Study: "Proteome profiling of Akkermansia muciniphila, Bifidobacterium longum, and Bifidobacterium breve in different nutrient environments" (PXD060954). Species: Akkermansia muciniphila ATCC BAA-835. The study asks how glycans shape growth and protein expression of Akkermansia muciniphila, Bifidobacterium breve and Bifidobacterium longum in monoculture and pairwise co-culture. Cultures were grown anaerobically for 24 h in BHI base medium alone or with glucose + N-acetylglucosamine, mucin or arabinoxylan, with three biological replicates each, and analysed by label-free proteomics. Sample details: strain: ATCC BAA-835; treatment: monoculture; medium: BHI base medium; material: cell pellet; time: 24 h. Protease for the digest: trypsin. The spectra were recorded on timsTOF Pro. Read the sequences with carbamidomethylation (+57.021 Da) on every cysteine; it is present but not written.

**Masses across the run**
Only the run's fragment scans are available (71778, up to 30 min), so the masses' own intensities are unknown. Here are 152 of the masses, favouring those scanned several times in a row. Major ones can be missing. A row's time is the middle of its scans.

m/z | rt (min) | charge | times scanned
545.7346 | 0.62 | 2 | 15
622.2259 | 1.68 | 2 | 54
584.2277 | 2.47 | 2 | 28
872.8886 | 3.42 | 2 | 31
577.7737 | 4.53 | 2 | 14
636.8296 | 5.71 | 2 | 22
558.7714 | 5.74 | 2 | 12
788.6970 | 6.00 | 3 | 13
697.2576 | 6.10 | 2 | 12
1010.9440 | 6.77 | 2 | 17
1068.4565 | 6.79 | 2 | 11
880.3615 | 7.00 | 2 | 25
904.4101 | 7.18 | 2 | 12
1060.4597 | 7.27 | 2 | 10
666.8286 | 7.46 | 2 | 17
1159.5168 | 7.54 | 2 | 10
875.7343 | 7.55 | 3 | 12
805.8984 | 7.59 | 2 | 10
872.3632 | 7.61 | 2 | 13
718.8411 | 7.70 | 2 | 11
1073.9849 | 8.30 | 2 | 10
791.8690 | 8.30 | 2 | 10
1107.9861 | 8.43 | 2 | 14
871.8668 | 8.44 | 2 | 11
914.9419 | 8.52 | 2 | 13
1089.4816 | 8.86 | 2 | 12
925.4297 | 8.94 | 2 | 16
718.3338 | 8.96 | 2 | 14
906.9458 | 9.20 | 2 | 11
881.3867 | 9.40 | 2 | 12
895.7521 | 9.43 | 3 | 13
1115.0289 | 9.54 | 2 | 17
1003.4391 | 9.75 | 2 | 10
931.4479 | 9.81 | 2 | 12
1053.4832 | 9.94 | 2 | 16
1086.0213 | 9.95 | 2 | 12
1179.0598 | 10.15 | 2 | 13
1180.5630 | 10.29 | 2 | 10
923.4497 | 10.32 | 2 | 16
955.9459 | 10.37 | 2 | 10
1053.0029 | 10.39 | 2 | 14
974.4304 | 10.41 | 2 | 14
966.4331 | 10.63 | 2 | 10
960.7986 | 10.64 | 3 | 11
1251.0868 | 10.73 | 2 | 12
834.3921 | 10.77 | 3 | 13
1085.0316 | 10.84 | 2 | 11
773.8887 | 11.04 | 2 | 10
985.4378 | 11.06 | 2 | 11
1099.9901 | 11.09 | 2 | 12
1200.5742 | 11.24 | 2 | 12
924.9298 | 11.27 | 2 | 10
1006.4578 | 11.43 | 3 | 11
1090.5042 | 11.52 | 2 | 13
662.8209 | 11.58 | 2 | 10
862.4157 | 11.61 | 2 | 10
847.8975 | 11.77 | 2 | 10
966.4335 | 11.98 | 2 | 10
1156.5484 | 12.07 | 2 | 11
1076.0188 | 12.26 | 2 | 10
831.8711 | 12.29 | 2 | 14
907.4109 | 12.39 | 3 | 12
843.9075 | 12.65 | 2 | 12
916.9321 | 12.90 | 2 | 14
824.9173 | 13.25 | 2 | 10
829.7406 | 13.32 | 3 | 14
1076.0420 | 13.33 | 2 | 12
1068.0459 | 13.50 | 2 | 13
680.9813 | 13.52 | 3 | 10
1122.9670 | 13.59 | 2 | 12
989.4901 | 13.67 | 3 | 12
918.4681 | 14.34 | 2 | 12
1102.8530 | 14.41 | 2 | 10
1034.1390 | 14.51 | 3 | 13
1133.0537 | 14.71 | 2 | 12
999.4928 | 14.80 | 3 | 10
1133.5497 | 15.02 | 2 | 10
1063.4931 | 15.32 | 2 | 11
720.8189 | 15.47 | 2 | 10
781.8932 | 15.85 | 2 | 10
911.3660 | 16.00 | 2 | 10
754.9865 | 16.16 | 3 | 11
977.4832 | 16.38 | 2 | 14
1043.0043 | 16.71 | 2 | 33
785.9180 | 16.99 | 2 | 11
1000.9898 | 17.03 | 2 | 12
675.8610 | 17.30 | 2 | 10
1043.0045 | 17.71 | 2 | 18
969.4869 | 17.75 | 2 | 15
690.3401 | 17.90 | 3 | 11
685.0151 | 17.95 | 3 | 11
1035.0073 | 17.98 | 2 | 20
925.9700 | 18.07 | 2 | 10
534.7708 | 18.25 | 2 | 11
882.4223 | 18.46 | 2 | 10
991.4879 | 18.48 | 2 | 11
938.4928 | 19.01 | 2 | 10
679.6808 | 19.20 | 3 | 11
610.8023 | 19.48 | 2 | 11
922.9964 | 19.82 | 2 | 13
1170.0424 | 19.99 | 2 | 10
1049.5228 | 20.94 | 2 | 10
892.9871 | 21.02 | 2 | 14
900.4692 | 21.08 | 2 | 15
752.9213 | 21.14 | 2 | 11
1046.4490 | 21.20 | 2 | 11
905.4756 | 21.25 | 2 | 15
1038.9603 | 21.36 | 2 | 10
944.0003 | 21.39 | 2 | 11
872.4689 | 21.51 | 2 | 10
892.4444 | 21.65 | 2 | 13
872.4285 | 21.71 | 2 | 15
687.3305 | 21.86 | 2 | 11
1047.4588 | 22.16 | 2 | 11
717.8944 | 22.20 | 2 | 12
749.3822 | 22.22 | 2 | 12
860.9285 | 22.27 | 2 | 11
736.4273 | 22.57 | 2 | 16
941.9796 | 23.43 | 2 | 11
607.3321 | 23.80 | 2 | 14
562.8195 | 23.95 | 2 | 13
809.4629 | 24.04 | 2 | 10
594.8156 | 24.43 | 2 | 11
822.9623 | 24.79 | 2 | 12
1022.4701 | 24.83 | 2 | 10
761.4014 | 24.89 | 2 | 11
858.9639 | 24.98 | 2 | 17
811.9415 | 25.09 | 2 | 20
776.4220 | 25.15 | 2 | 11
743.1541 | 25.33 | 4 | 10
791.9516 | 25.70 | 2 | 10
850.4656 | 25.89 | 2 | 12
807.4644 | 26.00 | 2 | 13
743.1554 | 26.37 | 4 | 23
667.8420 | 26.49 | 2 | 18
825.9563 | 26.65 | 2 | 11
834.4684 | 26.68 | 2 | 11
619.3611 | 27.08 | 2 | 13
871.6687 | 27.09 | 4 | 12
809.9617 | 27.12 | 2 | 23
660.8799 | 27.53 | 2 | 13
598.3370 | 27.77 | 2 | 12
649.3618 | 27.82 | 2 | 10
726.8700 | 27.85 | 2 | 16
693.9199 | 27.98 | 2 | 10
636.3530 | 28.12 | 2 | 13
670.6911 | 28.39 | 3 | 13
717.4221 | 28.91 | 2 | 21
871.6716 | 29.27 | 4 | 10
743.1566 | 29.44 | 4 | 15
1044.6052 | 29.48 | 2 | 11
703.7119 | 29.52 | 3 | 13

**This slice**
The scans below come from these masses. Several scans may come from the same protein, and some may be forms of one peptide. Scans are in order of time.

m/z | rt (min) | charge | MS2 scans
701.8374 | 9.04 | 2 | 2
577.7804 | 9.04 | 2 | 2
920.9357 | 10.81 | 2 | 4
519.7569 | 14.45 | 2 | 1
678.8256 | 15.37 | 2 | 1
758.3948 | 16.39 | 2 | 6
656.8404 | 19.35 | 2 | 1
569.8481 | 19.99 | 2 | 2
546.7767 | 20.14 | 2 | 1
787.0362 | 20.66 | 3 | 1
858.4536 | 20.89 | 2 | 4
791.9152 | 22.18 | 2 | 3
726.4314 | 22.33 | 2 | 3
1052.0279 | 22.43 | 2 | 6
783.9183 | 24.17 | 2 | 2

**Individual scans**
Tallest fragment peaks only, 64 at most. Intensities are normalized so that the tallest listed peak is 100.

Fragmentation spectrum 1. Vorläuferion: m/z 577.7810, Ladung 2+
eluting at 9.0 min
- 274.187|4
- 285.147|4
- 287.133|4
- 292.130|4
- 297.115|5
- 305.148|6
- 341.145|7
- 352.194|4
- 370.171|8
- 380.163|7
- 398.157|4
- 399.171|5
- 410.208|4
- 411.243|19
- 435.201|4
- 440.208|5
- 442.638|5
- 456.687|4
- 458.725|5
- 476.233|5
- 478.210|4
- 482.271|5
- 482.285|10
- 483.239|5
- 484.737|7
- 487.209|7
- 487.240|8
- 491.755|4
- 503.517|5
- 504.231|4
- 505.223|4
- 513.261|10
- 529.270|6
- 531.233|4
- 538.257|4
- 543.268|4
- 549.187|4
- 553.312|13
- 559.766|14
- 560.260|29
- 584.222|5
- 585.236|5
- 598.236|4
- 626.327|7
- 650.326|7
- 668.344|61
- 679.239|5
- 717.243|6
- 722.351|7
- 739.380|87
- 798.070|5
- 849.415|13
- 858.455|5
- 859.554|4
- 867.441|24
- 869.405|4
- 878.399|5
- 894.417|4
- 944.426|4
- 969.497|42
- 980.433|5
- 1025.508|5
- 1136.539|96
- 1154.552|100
Candidates:
#1 EGTQADAAHVR (very strong, 99%)
Protein: DUF7088 domain-containing protein (Amuc_0005, B2UL63)
Ions assigned:
274.187	y2
287.133	GTQ internal
411.243	y3
476.233	y9-NH3^2
482.285	y4
487.209	b5
513.261	y10^2
553.312	y5
584.222	b6-H2O
650.326	y6-H2O
668.344	y6
722.351	y7-NH3
739.380	y7
867.441	y8
980.433	b10
1025.508	y10
1154.552	precursor

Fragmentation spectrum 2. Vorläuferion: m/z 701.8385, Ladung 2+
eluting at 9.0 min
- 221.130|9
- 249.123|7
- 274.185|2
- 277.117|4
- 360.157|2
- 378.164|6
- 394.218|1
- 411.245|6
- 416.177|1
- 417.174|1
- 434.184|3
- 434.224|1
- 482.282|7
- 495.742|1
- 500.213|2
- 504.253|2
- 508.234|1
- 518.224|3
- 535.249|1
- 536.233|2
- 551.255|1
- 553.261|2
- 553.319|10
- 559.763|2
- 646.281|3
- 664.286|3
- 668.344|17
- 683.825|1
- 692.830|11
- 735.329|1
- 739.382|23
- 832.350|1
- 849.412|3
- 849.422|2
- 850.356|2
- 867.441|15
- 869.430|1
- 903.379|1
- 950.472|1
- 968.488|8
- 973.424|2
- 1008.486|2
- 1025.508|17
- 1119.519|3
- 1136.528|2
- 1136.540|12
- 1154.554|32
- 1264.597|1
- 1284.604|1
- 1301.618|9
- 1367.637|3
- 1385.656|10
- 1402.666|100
Compared with scan 1, the neutral mass is about 248.12 Da heavier. Shared peaks include that scan's y2, y3, y4, y5, y6, y7, y8 and y10. Moved by the same mass: scan 1's b5 to 735.329 (b7 here).
Candidates:
#1 TFEGTQADAAHVR (very strong, 99%)
Protein: DUF7088 domain-containing protein (Amuc_0005, B2UL63)
Ions assigned:
221.130	a2
249.123	b2
274.185	y2
277.117	FE internal
360.157	b3-H2O
378.164	b3
394.218	y3-NH3
411.245	y3
416.177	EGTQ internal
417.174	b4-H2O
434.224	y8^2
482.282	y4
504.253	y10-H2O^2
518.224	b5-H2O
536.233	b5
553.319	y5
646.281	b6-H2O
664.286	b6
668.344	y6
692.830	precursor-H2O^2
735.329	b7
739.382	y7
832.350	b8-H2O
849.422	y8-H2O
850.356	b8
867.441	y8
903.379	b9-H2O
950.472	y9-H2O
968.488	y9
1008.486	y10-NH3
1025.508	y10
1136.540	y11-H2O
1154.554	y11
1284.604	y12-NH3
1301.618	y12
1402.666	precursor

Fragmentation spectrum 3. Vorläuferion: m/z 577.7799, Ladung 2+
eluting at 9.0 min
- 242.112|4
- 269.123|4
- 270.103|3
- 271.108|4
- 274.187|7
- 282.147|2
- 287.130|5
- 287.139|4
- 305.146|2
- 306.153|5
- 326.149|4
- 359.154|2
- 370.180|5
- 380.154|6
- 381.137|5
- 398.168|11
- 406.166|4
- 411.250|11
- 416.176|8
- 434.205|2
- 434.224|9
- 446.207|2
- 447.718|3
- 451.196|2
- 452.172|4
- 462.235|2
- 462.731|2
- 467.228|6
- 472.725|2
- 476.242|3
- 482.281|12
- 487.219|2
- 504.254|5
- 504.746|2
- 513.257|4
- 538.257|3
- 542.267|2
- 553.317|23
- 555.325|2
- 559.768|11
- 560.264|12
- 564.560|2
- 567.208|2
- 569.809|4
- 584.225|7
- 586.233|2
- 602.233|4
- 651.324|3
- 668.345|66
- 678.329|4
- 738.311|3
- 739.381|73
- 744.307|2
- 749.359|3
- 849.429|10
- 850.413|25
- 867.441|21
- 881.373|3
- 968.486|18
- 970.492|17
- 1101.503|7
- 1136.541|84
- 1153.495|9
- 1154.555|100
The same precursor as scan 1 and at about the same time. Shared peaks include that scan's y2, y3, y4, y5, y6, y7, y8 and y10^2.
Candidates:
#1 EGTQADAAHVR (very strong, 99%)
Protein: DUF7088 domain-containing protein (Amuc_0005, B2UL63)
Ions assigned:
274.187	y2
398.168	b4-H2O
411.250	y3
416.176	b4
434.224	y8^2
482.281	y4
487.219	b5
504.254	y10-H2O^2
504.746	y10-NH3^2
513.257	y10^2
553.317	y5
584.225	b6-H2O
602.233	b6
651.324	y6-NH3
668.345	y6
739.381	y7
744.307	b8
849.429	y8-H2O
850.413	y8-NH3
867.441	y8
881.373	b9
968.486	y9
1154.555	precursor

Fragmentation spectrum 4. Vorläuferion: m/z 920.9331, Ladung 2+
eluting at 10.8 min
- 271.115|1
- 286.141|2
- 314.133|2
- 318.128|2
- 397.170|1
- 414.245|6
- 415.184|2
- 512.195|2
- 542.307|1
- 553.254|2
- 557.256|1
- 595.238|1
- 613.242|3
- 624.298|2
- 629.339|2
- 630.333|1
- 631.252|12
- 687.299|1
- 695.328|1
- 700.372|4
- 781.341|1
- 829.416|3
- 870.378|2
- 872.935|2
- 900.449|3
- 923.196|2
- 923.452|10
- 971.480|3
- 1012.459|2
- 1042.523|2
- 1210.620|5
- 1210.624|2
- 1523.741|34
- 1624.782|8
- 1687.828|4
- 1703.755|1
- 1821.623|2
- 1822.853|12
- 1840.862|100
Candidates:
#1 SETPDTPAAAAEASQPAAR (very strong, 99%)
Protein: DUF7088 domain-containing protein (Amuc_0005, B2UL63)
Ions assigned:
314.133	TPD internal
318.128	b3
397.170	b4-H2O
414.245	y4
415.184	b4
512.195	b5-H2O
542.307	y5
613.242	b6-H2O
629.339	y6
631.252	b6
700.372	y7
781.341	b8-H2O
829.416	y8
870.378	b9
900.449	y9
971.480	y10
1012.459	b11
1042.523	y11
1210.620	y13
1523.741	y16
1624.782	y17
1840.862	precursor

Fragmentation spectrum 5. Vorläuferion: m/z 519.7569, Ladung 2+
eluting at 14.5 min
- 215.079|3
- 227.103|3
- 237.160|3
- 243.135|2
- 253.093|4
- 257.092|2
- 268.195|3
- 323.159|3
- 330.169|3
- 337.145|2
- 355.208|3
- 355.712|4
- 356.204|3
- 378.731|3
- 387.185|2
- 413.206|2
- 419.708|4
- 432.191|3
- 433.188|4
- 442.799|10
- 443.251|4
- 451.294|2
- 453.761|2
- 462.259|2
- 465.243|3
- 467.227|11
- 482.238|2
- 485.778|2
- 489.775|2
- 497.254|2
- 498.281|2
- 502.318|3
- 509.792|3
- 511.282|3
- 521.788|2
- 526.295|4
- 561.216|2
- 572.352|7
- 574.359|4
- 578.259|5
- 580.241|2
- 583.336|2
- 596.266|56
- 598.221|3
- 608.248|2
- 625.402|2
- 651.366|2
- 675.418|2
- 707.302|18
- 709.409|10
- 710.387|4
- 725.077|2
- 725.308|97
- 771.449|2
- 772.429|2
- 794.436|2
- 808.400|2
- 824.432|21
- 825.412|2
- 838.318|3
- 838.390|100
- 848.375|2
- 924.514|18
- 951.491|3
Candidates:
#1 SLLEEYER (very strong, 99%)
Protein: DUF7088 domain-containing protein (Amuc_0005, B2UL63)
Ions assigned:
243.135	LE internal
419.708	y6^2
443.251	b4
467.227	y3
578.259	y4-H2O
596.266	y4
707.302	y5-H2O
725.308	y5
838.390	y6
951.491	y7

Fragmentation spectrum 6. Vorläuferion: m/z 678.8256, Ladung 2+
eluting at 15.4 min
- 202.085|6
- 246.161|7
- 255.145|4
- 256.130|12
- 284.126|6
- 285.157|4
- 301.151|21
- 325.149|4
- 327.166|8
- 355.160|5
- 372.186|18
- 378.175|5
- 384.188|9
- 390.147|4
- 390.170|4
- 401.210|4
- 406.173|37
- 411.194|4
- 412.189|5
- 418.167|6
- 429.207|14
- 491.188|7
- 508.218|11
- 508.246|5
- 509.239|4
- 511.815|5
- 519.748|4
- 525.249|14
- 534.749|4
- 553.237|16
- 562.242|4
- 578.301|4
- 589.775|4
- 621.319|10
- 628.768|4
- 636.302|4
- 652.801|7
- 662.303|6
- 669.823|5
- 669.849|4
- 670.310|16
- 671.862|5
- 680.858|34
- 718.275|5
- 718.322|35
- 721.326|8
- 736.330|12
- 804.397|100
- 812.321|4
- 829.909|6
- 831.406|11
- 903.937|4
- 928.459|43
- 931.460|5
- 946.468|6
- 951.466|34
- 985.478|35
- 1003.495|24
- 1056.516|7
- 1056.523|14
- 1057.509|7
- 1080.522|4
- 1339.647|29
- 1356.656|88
Candidates:
#1 YNQFPAQFDAR (strong, 90%)
Protein: DUF7088 domain-containing protein (Amuc_0005, B2UL63)
Ions assigned:
246.161	y2
378.175	a3
406.173	b3
508.246	y4
553.237	b4
636.302	y5
669.823	precursor-H2O^2
670.310	precursor-NH3^2
721.326	b6
804.397	y7
951.466	y8

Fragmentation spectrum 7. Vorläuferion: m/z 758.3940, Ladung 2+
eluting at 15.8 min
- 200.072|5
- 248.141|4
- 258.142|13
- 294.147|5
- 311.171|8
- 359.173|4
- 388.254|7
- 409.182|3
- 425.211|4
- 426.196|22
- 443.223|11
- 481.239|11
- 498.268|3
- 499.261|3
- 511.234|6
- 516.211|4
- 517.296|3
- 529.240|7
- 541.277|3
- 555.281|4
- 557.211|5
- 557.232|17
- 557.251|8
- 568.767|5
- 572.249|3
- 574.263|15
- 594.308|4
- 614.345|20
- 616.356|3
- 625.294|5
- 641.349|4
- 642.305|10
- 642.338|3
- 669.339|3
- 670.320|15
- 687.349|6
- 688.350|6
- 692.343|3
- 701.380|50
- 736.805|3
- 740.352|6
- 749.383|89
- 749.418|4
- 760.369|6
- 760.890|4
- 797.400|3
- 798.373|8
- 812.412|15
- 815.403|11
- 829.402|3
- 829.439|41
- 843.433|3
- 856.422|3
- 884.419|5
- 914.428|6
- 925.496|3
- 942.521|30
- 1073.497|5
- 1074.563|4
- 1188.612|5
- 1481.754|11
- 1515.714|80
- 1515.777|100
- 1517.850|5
Candidates:
#1 QSINMLQSPEIQK (very strong, 99%)
Protein: DUF7088 domain-containing protein (Amuc_0005, B2UL63)
Ions assigned:
258.142	y2-NH3
311.171	b3-H2O
359.173	INM internal
388.254	y3
425.211	b4-H2O
426.196	b4-NH3
443.223	b4
517.296	y4
557.232	b5-NH3
574.263	b5
594.308	y10^2
614.345	y5
642.338	y11-NH3^2
669.339	b6-H2O
670.320	b6-NH3
687.349	b6
701.380	y6
749.383	precursor-H2O^2
797.400	b7-H2O
798.373	b7-NH3
812.412	y7-NH3
815.403	b7
829.439	y7
884.419	b8-H2O
925.496	y8-NH3
942.521	y8
1515.777	precursor

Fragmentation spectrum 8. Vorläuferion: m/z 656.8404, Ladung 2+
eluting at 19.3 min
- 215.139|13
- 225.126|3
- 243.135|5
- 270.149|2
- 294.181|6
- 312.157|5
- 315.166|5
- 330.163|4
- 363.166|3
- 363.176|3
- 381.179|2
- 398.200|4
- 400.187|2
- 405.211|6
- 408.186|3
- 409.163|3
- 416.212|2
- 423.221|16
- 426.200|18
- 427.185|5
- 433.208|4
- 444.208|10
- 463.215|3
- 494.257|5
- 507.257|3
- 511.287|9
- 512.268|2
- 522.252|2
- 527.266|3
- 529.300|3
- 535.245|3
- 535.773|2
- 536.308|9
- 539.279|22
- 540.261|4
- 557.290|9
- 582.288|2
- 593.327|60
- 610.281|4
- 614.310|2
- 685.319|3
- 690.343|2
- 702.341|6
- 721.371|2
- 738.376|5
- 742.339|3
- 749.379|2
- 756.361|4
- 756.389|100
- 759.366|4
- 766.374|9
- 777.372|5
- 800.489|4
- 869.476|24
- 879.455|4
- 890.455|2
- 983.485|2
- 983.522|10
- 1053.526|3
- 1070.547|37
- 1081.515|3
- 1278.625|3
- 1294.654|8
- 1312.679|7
Candidates:
#1 EISNIYGIEFK (very strong, 99%)
Protein: DUF7088 domain-containing protein (Amuc_0005, B2UL63)
Ions assigned:
215.139	a2
225.126	b2-H2O
243.135	b2
294.181	y2
312.157	b3-H2O
315.166	ISN internal
330.163	b3
405.211	y3-H2O
416.212	a4
423.221	y3
426.200	b4-H2O
427.185	b4-NH3
444.208	b4
463.215	YGIE internal
527.266	y9-NH3^2
535.773	y9^2
536.308	y4
539.279	b5-H2O
540.261	b5-NH3
557.290	b5
593.327	y5
702.341	b6-H2O
738.376	y6-H2O
749.379	a7
756.389	y6
759.366	b7-H2O
777.372	b7
869.476	y7
890.455	b8
983.522	y8
1053.526	y9-NH3
1070.547	y9
1312.679	precursor

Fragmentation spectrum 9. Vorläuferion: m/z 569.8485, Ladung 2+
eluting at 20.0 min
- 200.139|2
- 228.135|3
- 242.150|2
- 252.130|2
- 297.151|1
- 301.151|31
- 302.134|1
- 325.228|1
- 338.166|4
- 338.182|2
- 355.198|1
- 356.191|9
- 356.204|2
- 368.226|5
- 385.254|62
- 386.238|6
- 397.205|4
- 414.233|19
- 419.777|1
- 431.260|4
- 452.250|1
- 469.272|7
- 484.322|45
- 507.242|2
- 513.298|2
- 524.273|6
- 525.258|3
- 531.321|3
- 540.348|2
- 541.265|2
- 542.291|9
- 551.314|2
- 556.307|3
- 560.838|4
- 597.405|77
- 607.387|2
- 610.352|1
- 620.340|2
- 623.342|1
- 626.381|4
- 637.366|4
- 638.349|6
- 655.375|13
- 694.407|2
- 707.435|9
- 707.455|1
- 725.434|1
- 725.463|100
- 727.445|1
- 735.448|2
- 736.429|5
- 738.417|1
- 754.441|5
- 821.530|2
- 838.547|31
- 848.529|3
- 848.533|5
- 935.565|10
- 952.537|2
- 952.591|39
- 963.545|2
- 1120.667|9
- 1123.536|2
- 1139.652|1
Candidates:
#1 SVNLQLVPIR (very strong, 99%)
Protein: DUF7088 domain-containing protein (Amuc_0005, B2UL63)
Ions assigned:
200.139	NL-CO internal
228.135	NL internal
242.150	LQ internal
301.151	b3
356.191	NLQ internal
368.226	y3-NH3
385.254	y3
386.238	a4
397.205	b4-NH3
414.233	b4
419.777	y7^2
469.272	NLQL internal
484.322	y4
542.291	b5
560.838	precursor-H2O^2
597.405	y5
637.366	b6-H2O
638.349	b6-NH3
655.375	b6
725.463	y6
736.429	b7-H2O
754.441	b7
838.547	y7
935.565	y8-NH3
952.591	y8

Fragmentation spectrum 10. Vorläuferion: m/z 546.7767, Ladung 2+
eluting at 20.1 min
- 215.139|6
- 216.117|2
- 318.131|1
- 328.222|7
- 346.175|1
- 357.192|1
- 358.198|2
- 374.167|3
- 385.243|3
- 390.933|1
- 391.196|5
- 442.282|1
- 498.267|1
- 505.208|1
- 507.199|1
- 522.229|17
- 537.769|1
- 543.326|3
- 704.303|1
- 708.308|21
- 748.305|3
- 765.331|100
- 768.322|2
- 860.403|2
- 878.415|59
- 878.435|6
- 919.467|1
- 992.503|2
Candidates:
#1 TLIGWMTDR (very strong, 99%)
Protein: DUF7088 domain-containing protein (Amuc_0005, B2UL63)
Ions assigned:
215.139	b2
328.222	b3
357.192	IGW internal
374.167	y3-NH3
385.243	b4
391.196	y3
505.208	y4-NH3
522.229	y4
537.769	precursor-H2O^2
708.308	y5
748.305	y6-NH3
765.331	y6
860.403	y7-H2O
878.415	y7

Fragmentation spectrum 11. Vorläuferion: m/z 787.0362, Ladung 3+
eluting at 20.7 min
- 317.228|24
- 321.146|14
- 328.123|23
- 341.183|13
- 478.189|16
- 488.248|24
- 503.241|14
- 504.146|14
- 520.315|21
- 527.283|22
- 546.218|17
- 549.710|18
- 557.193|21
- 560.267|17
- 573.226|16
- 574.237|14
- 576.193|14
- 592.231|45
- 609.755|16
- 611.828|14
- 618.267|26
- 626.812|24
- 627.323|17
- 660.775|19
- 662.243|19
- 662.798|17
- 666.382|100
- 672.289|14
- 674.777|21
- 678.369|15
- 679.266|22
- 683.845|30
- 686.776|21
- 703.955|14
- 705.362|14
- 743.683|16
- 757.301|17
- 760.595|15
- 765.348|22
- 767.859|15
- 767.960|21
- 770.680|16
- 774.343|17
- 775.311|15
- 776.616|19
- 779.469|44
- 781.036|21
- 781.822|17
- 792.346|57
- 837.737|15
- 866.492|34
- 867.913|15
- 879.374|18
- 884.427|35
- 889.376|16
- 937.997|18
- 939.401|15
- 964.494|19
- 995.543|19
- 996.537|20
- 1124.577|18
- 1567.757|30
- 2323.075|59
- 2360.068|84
Candidates:
#1 SNFNESLSNNQEESIFTTLGK (very strong, 99%)
Protein: DUF7088 domain-containing protein (Amuc_0005, B2UL63)
Ions assigned:
478.189	FNES internal
592.231	b5
626.812	y11^2
662.243	b6-NH3
666.382	y6
679.266	b6
683.845	y12^2
774.343	b7-H2O
775.311	b7-NH3
779.469	y7
781.036	precursor-H2O^3
792.346	b7
866.492	y8
879.374	b8
884.427	y16^2
995.543	y9
1124.577	y10
1567.757	y14

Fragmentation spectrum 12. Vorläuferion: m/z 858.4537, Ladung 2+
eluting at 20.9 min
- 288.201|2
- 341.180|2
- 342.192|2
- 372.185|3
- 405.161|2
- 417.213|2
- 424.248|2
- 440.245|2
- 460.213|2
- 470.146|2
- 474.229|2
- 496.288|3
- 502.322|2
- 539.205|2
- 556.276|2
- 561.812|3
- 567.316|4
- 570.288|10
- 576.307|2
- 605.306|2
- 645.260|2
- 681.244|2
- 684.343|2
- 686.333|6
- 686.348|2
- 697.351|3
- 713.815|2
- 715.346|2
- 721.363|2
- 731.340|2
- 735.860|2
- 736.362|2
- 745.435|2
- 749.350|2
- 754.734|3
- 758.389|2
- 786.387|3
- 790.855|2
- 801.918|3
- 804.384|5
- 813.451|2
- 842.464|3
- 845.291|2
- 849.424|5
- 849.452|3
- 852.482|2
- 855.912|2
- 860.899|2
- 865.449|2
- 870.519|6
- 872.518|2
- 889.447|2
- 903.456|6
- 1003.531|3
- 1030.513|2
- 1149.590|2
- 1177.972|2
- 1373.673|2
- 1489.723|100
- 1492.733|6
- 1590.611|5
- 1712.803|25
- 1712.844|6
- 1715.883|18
Candidates:
#1 ILPGDAFVVYAPGPDGK (strong, 90%)
Protein: DUF7088 domain-containing protein (Amuc_0005, B2UL63)
Ions assigned:
567.316	b6
570.288	y6
736.362	y15-H2O^2
786.387	y8-H2O
801.918	y16^2
804.384	y8
813.451	b8
849.452	precursor-H2O^2
903.456	y9
1149.590	y11
1489.723	y15

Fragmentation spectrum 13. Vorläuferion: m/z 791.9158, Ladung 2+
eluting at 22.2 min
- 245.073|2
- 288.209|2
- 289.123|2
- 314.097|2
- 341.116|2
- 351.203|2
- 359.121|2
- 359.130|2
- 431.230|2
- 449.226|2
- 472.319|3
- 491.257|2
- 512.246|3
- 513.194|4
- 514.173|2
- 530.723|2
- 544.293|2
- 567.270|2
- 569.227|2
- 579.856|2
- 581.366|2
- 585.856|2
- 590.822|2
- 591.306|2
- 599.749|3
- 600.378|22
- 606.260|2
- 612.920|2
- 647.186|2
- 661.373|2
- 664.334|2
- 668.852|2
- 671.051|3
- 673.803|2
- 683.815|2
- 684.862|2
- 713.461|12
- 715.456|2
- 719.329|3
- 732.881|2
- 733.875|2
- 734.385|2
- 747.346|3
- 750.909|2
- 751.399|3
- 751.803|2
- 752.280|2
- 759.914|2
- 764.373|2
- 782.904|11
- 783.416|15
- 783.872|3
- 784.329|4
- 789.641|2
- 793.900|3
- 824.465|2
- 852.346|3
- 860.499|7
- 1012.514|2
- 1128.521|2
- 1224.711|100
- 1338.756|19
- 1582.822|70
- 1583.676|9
Candidates:
#1 EDNPGPLM[+15.9949]IGAALIR (very strong, 99%)
Protein: DUF7088 domain-containing protein (Amuc_0005, B2UL63)
Ions assigned:
245.073	b2
359.121	b3
431.230	LM[+15.9949]IG internal
472.319	y4
513.194	b5
600.378	y6
661.373	y13-NH3^2
713.461	y7
759.914	precursor-CH4SO^2
782.904	precursor-H2O^2
783.416	precursor-NH3^2
852.346	b8-H2O
860.499	y8
1224.711	y12
1338.756	y13
1582.822	precursor

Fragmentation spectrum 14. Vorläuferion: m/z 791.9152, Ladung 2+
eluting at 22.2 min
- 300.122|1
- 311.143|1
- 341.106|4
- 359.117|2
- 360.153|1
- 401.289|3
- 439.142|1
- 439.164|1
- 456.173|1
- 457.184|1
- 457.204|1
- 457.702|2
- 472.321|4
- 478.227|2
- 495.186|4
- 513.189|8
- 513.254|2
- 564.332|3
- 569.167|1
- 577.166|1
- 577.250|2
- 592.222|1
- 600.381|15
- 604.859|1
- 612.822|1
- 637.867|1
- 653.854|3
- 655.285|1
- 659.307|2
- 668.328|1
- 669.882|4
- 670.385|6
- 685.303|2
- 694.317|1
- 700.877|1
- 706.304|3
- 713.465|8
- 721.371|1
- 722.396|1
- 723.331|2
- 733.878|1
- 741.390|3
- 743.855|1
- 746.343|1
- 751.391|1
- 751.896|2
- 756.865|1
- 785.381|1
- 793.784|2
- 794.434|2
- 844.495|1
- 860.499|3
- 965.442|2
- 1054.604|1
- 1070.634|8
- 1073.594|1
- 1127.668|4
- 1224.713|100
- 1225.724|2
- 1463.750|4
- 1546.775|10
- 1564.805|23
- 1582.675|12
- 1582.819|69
The same precursor as scan 13 and at about the same time. Shared peaks include that scan's b3, b5, y4, y6, y7, y8 and y12.
Candidates:
#1 EDNPGPLM[+15.9949]IGAALIR (very strong, 99%)
Protein: DUF7088 domain-containing protein (Amuc_0005, B2UL63)
Ions assigned:
341.106	b3-H2O
359.117	b3
401.289	y3
439.142	b4-NH3
456.173	b4
472.321	y4
495.186	b5-H2O
513.189	b5
564.332	y11^2
600.381	y6
669.882	y13^2
670.385	y13^2 M+1
706.304	b7-NH3
713.465	y7
723.331	b7
860.499	y8
965.442	b9-H2O
1070.634	y10
1127.668	y11
1224.713	y12
1225.724	y12 M+1
1582.819	precursor

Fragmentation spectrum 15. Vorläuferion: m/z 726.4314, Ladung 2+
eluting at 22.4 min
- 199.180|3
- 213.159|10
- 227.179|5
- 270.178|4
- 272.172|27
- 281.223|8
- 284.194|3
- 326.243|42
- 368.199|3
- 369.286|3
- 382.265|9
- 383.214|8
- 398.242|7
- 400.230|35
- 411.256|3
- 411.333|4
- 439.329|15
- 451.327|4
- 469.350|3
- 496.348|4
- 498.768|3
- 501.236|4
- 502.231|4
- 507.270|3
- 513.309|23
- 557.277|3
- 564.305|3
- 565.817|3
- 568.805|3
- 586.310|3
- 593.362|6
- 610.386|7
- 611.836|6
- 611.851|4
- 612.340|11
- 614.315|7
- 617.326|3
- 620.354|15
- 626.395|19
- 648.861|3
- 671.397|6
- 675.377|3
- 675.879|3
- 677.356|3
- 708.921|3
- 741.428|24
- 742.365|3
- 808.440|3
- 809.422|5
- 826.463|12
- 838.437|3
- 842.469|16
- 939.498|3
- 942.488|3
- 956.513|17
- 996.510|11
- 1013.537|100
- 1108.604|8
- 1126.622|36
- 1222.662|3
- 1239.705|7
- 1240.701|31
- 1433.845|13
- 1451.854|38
Candidates:
#1 LVLLGNTDLLQPR (very strong, 99%)
Protein: DUF7088 domain-containing protein (Amuc_0005, B2UL63)
Ions assigned:
213.159	b2
272.172	y2
284.194	LLG internal
326.243	b3
400.230	y3
411.333	a4
439.329	b4
496.348	b5
507.270	y9^2
513.309	y4
593.362	b6-NH3
610.386	b6
611.836	y11-NH3^2
620.354	y11^2
626.395	y5
741.428	y6
826.463	b8
842.469	y7
939.498	y8-NH3
956.513	y8
996.510	y9-NH3
1013.537	y9
1108.604	y10-H2O
1126.622	y10
1222.662	y11-NH3
1239.705	y11
1451.854	precursor

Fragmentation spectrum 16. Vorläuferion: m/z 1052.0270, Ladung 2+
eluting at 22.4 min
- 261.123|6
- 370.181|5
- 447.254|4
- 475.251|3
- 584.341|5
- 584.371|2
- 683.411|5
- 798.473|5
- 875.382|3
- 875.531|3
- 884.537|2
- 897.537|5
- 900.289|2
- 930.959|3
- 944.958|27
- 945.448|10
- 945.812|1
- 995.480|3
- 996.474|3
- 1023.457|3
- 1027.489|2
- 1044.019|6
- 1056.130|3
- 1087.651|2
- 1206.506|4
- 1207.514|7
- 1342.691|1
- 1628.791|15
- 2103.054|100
Candidates:
#1 ITPYPLLVTTEDYYGETK (strong, 90%)
Protein: DUF7088 domain-containing protein (Amuc_0005, B2UL63)
Ions assigned:
447.254	a4
475.251	b4
584.341	PYPLL internal
683.411	PYPLLV internal
798.473	b7
897.537	b8
944.958	y16^2
995.480	y17^2
1206.506	y10
1628.791	y14

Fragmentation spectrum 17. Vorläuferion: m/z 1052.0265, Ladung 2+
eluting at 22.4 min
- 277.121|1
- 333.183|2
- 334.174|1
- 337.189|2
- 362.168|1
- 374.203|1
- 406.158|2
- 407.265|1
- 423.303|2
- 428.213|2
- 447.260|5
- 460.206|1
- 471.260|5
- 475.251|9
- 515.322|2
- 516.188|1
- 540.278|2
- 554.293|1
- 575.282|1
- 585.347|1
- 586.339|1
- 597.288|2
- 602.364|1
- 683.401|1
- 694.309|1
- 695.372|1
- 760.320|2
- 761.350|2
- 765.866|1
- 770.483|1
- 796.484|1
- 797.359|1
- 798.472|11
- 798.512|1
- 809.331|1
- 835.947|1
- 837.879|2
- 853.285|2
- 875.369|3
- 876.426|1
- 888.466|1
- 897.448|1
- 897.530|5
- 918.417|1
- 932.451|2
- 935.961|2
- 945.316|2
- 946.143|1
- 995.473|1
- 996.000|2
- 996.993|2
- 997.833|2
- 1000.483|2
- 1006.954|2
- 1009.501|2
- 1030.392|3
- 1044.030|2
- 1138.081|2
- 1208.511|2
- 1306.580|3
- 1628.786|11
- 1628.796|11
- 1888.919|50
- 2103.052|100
Same precursor as scan 16 and at about the same time. The peaks in common include that scan's b4, b7, b8, y14 and y17^2.
Candidates:
#1 ITPYPLLVTTEDYYGETK (strong, 90%)
Protein: DUF7088 domain-containing protein (Amuc_0005, B2UL63)
Ions assigned:
362.168	TPY internal
374.203	YPL internal
447.260	a4
475.251	b4
554.293	b5-H2O
597.288	y5
798.472	b7
875.369	y7
897.530	b8
935.961	y16-H2O^2
995.473	y17^2
1628.796	y14
1888.919	y16

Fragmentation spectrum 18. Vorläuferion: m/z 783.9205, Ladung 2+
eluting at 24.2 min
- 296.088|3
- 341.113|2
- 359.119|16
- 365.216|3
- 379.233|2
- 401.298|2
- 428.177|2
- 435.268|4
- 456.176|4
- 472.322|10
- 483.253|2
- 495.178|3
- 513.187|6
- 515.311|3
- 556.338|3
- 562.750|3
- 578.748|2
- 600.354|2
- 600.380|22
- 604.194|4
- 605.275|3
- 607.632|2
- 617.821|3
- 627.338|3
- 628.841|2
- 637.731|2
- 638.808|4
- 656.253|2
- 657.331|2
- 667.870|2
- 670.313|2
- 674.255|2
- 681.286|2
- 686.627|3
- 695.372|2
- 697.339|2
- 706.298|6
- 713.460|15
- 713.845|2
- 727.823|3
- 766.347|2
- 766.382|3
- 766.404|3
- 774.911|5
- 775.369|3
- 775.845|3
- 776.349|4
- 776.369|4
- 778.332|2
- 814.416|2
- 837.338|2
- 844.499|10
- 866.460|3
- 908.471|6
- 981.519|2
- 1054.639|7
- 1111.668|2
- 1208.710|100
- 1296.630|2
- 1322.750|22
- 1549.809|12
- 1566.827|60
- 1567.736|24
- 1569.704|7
Relative to scan 14, this peptide measures about 15.99 Da lighter. The peaks in common include that scan's b3, b4, b5, y4, y6 and y7. Shifted by that mass, divided by the ion's charge: that scan's y8 to 844.499, y10 to 1054.639, y11 to 1111.668, y11^2 to 556.338, y12 to 1208.710.
Candidates:
#1 EDNPGPLMIGAALIR (very strong, 99%)
Protein: DUF7088 domain-containing protein (Amuc_0005, B2UL63)
Ions assigned:
341.113	b3-H2O
359.119	b3
365.216	PGPL internal
428.177	a4
456.176	b4
472.322	y4
495.178	b5-H2O
513.187	b5
556.338	y11^2
600.380	y6
706.298	b7-NH3
713.460	y7
774.911	precursor-H2O^2
837.338	b8-NH3
844.499	y8
1054.639	y10
1111.668	y11
1208.710	y12
1322.750	y13
1566.827	precursor

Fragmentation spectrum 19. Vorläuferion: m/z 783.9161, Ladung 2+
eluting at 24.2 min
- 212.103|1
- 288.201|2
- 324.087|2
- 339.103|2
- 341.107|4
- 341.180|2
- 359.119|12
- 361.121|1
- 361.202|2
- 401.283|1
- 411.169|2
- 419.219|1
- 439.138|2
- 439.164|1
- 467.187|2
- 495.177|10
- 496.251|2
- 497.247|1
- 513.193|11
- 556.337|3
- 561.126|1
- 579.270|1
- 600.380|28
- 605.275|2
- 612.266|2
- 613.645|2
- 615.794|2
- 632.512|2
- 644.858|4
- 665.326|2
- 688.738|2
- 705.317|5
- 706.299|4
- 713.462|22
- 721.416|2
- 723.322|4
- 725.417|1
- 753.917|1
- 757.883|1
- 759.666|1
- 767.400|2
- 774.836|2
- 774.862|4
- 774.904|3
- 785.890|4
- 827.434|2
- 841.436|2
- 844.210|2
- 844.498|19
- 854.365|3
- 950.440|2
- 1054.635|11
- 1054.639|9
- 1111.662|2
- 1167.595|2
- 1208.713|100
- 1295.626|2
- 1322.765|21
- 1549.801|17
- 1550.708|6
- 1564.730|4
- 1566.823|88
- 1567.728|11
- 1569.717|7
The same precursor as scan 18 and at about the same time. The peaks in common include scan 18's y6, y7, y8, y10, y11, y11^2, y12 and y13.
Candidates:
#1 EDNPGPLMIGAALIR (very strong, 99%)
Protein: DUF7088 domain-containing protein (Amuc_0005, B2UL63)
Ions assigned:
212.103	NP internal
288.201	y2
341.107	b3-H2O
359.119	b3
401.283	y3
439.138	b4-NH3
495.177	b5-H2O
513.193	b5
556.337	y11^2
600.380	y6
705.317	b7-H2O
706.299	b7-NH3
713.462	y7
723.322	b7
774.904	precursor-H2O^2
844.498	y8
854.365	b8
950.440	b9-NH3
1054.639	y10
1111.662	y11
1208.713	y12
1322.765	y13
1566.823	precursor

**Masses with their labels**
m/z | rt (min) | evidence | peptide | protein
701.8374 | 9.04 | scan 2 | TFEGTQADAAHVR | DUF7088 domain-containing protein (B2UL63)
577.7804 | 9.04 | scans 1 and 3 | EGTQADAAHVR | DUF7088 domain-containing protein (B2UL63)
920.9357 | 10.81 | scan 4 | SETPDTPAAAAEASQPAAR | DUF7088 domain-containing protein (B2UL63)
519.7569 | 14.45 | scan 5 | SLLEEYER | DUF7088 domain-containing protein (B2UL63)
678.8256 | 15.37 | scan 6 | YNQFPAQFDAR | DUF7088 domain-containing protein (B2UL63)
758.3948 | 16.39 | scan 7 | QSINMLQSPEIQK | DUF7088 domain-containing protein (B2UL63)
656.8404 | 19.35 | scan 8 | EISNIYGIEFK | DUF7088 domain-containing protein (B2UL63)
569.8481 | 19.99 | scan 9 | SVNLQLVPIR | DUF7088 domain-containing protein (B2UL63)
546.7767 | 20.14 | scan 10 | TLIGWMTDR | DUF7088 domain-containing protein (B2UL63)
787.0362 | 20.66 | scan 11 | SNFNESLSNNQEESIFTTLGK | DUF7088 domain-containing protein (B2UL63)
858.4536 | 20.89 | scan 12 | ILPGDAFVVYAPGPDGK | DUF7088 domain-containing protein (B2UL63)
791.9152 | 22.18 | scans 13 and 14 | EDNPGPLM[+15.9949]IGAALIR | DUF7088 domain-containing protein (B2UL63)
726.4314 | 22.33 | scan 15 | LVLLGNTDLLQPR | DUF7088 domain-containing protein (B2UL63)
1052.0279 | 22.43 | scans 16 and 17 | ITPYPLLVTTEDYYGETK | DUF7088 domain-containing protein (B2UL63)
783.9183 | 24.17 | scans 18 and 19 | EDNPGPLMIGAALIR | DUF7088 domain-containing protein (B2UL63)

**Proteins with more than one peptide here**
- Scans 1, 2, 3, 4, 5, 6, 7, 8, 9, 10, 11, 12, 13, 14, 15, 16, 17, 18 and 19: 14 peptides of DUF7088 domain-containing protein (Amuc_0005, B2UL63). These scans cover residues 2-20, 66-78, 101-108, 130-140, 158-187, 222-242, 246-255, 382-425, 440-452 and 464-472 of its 523 residues.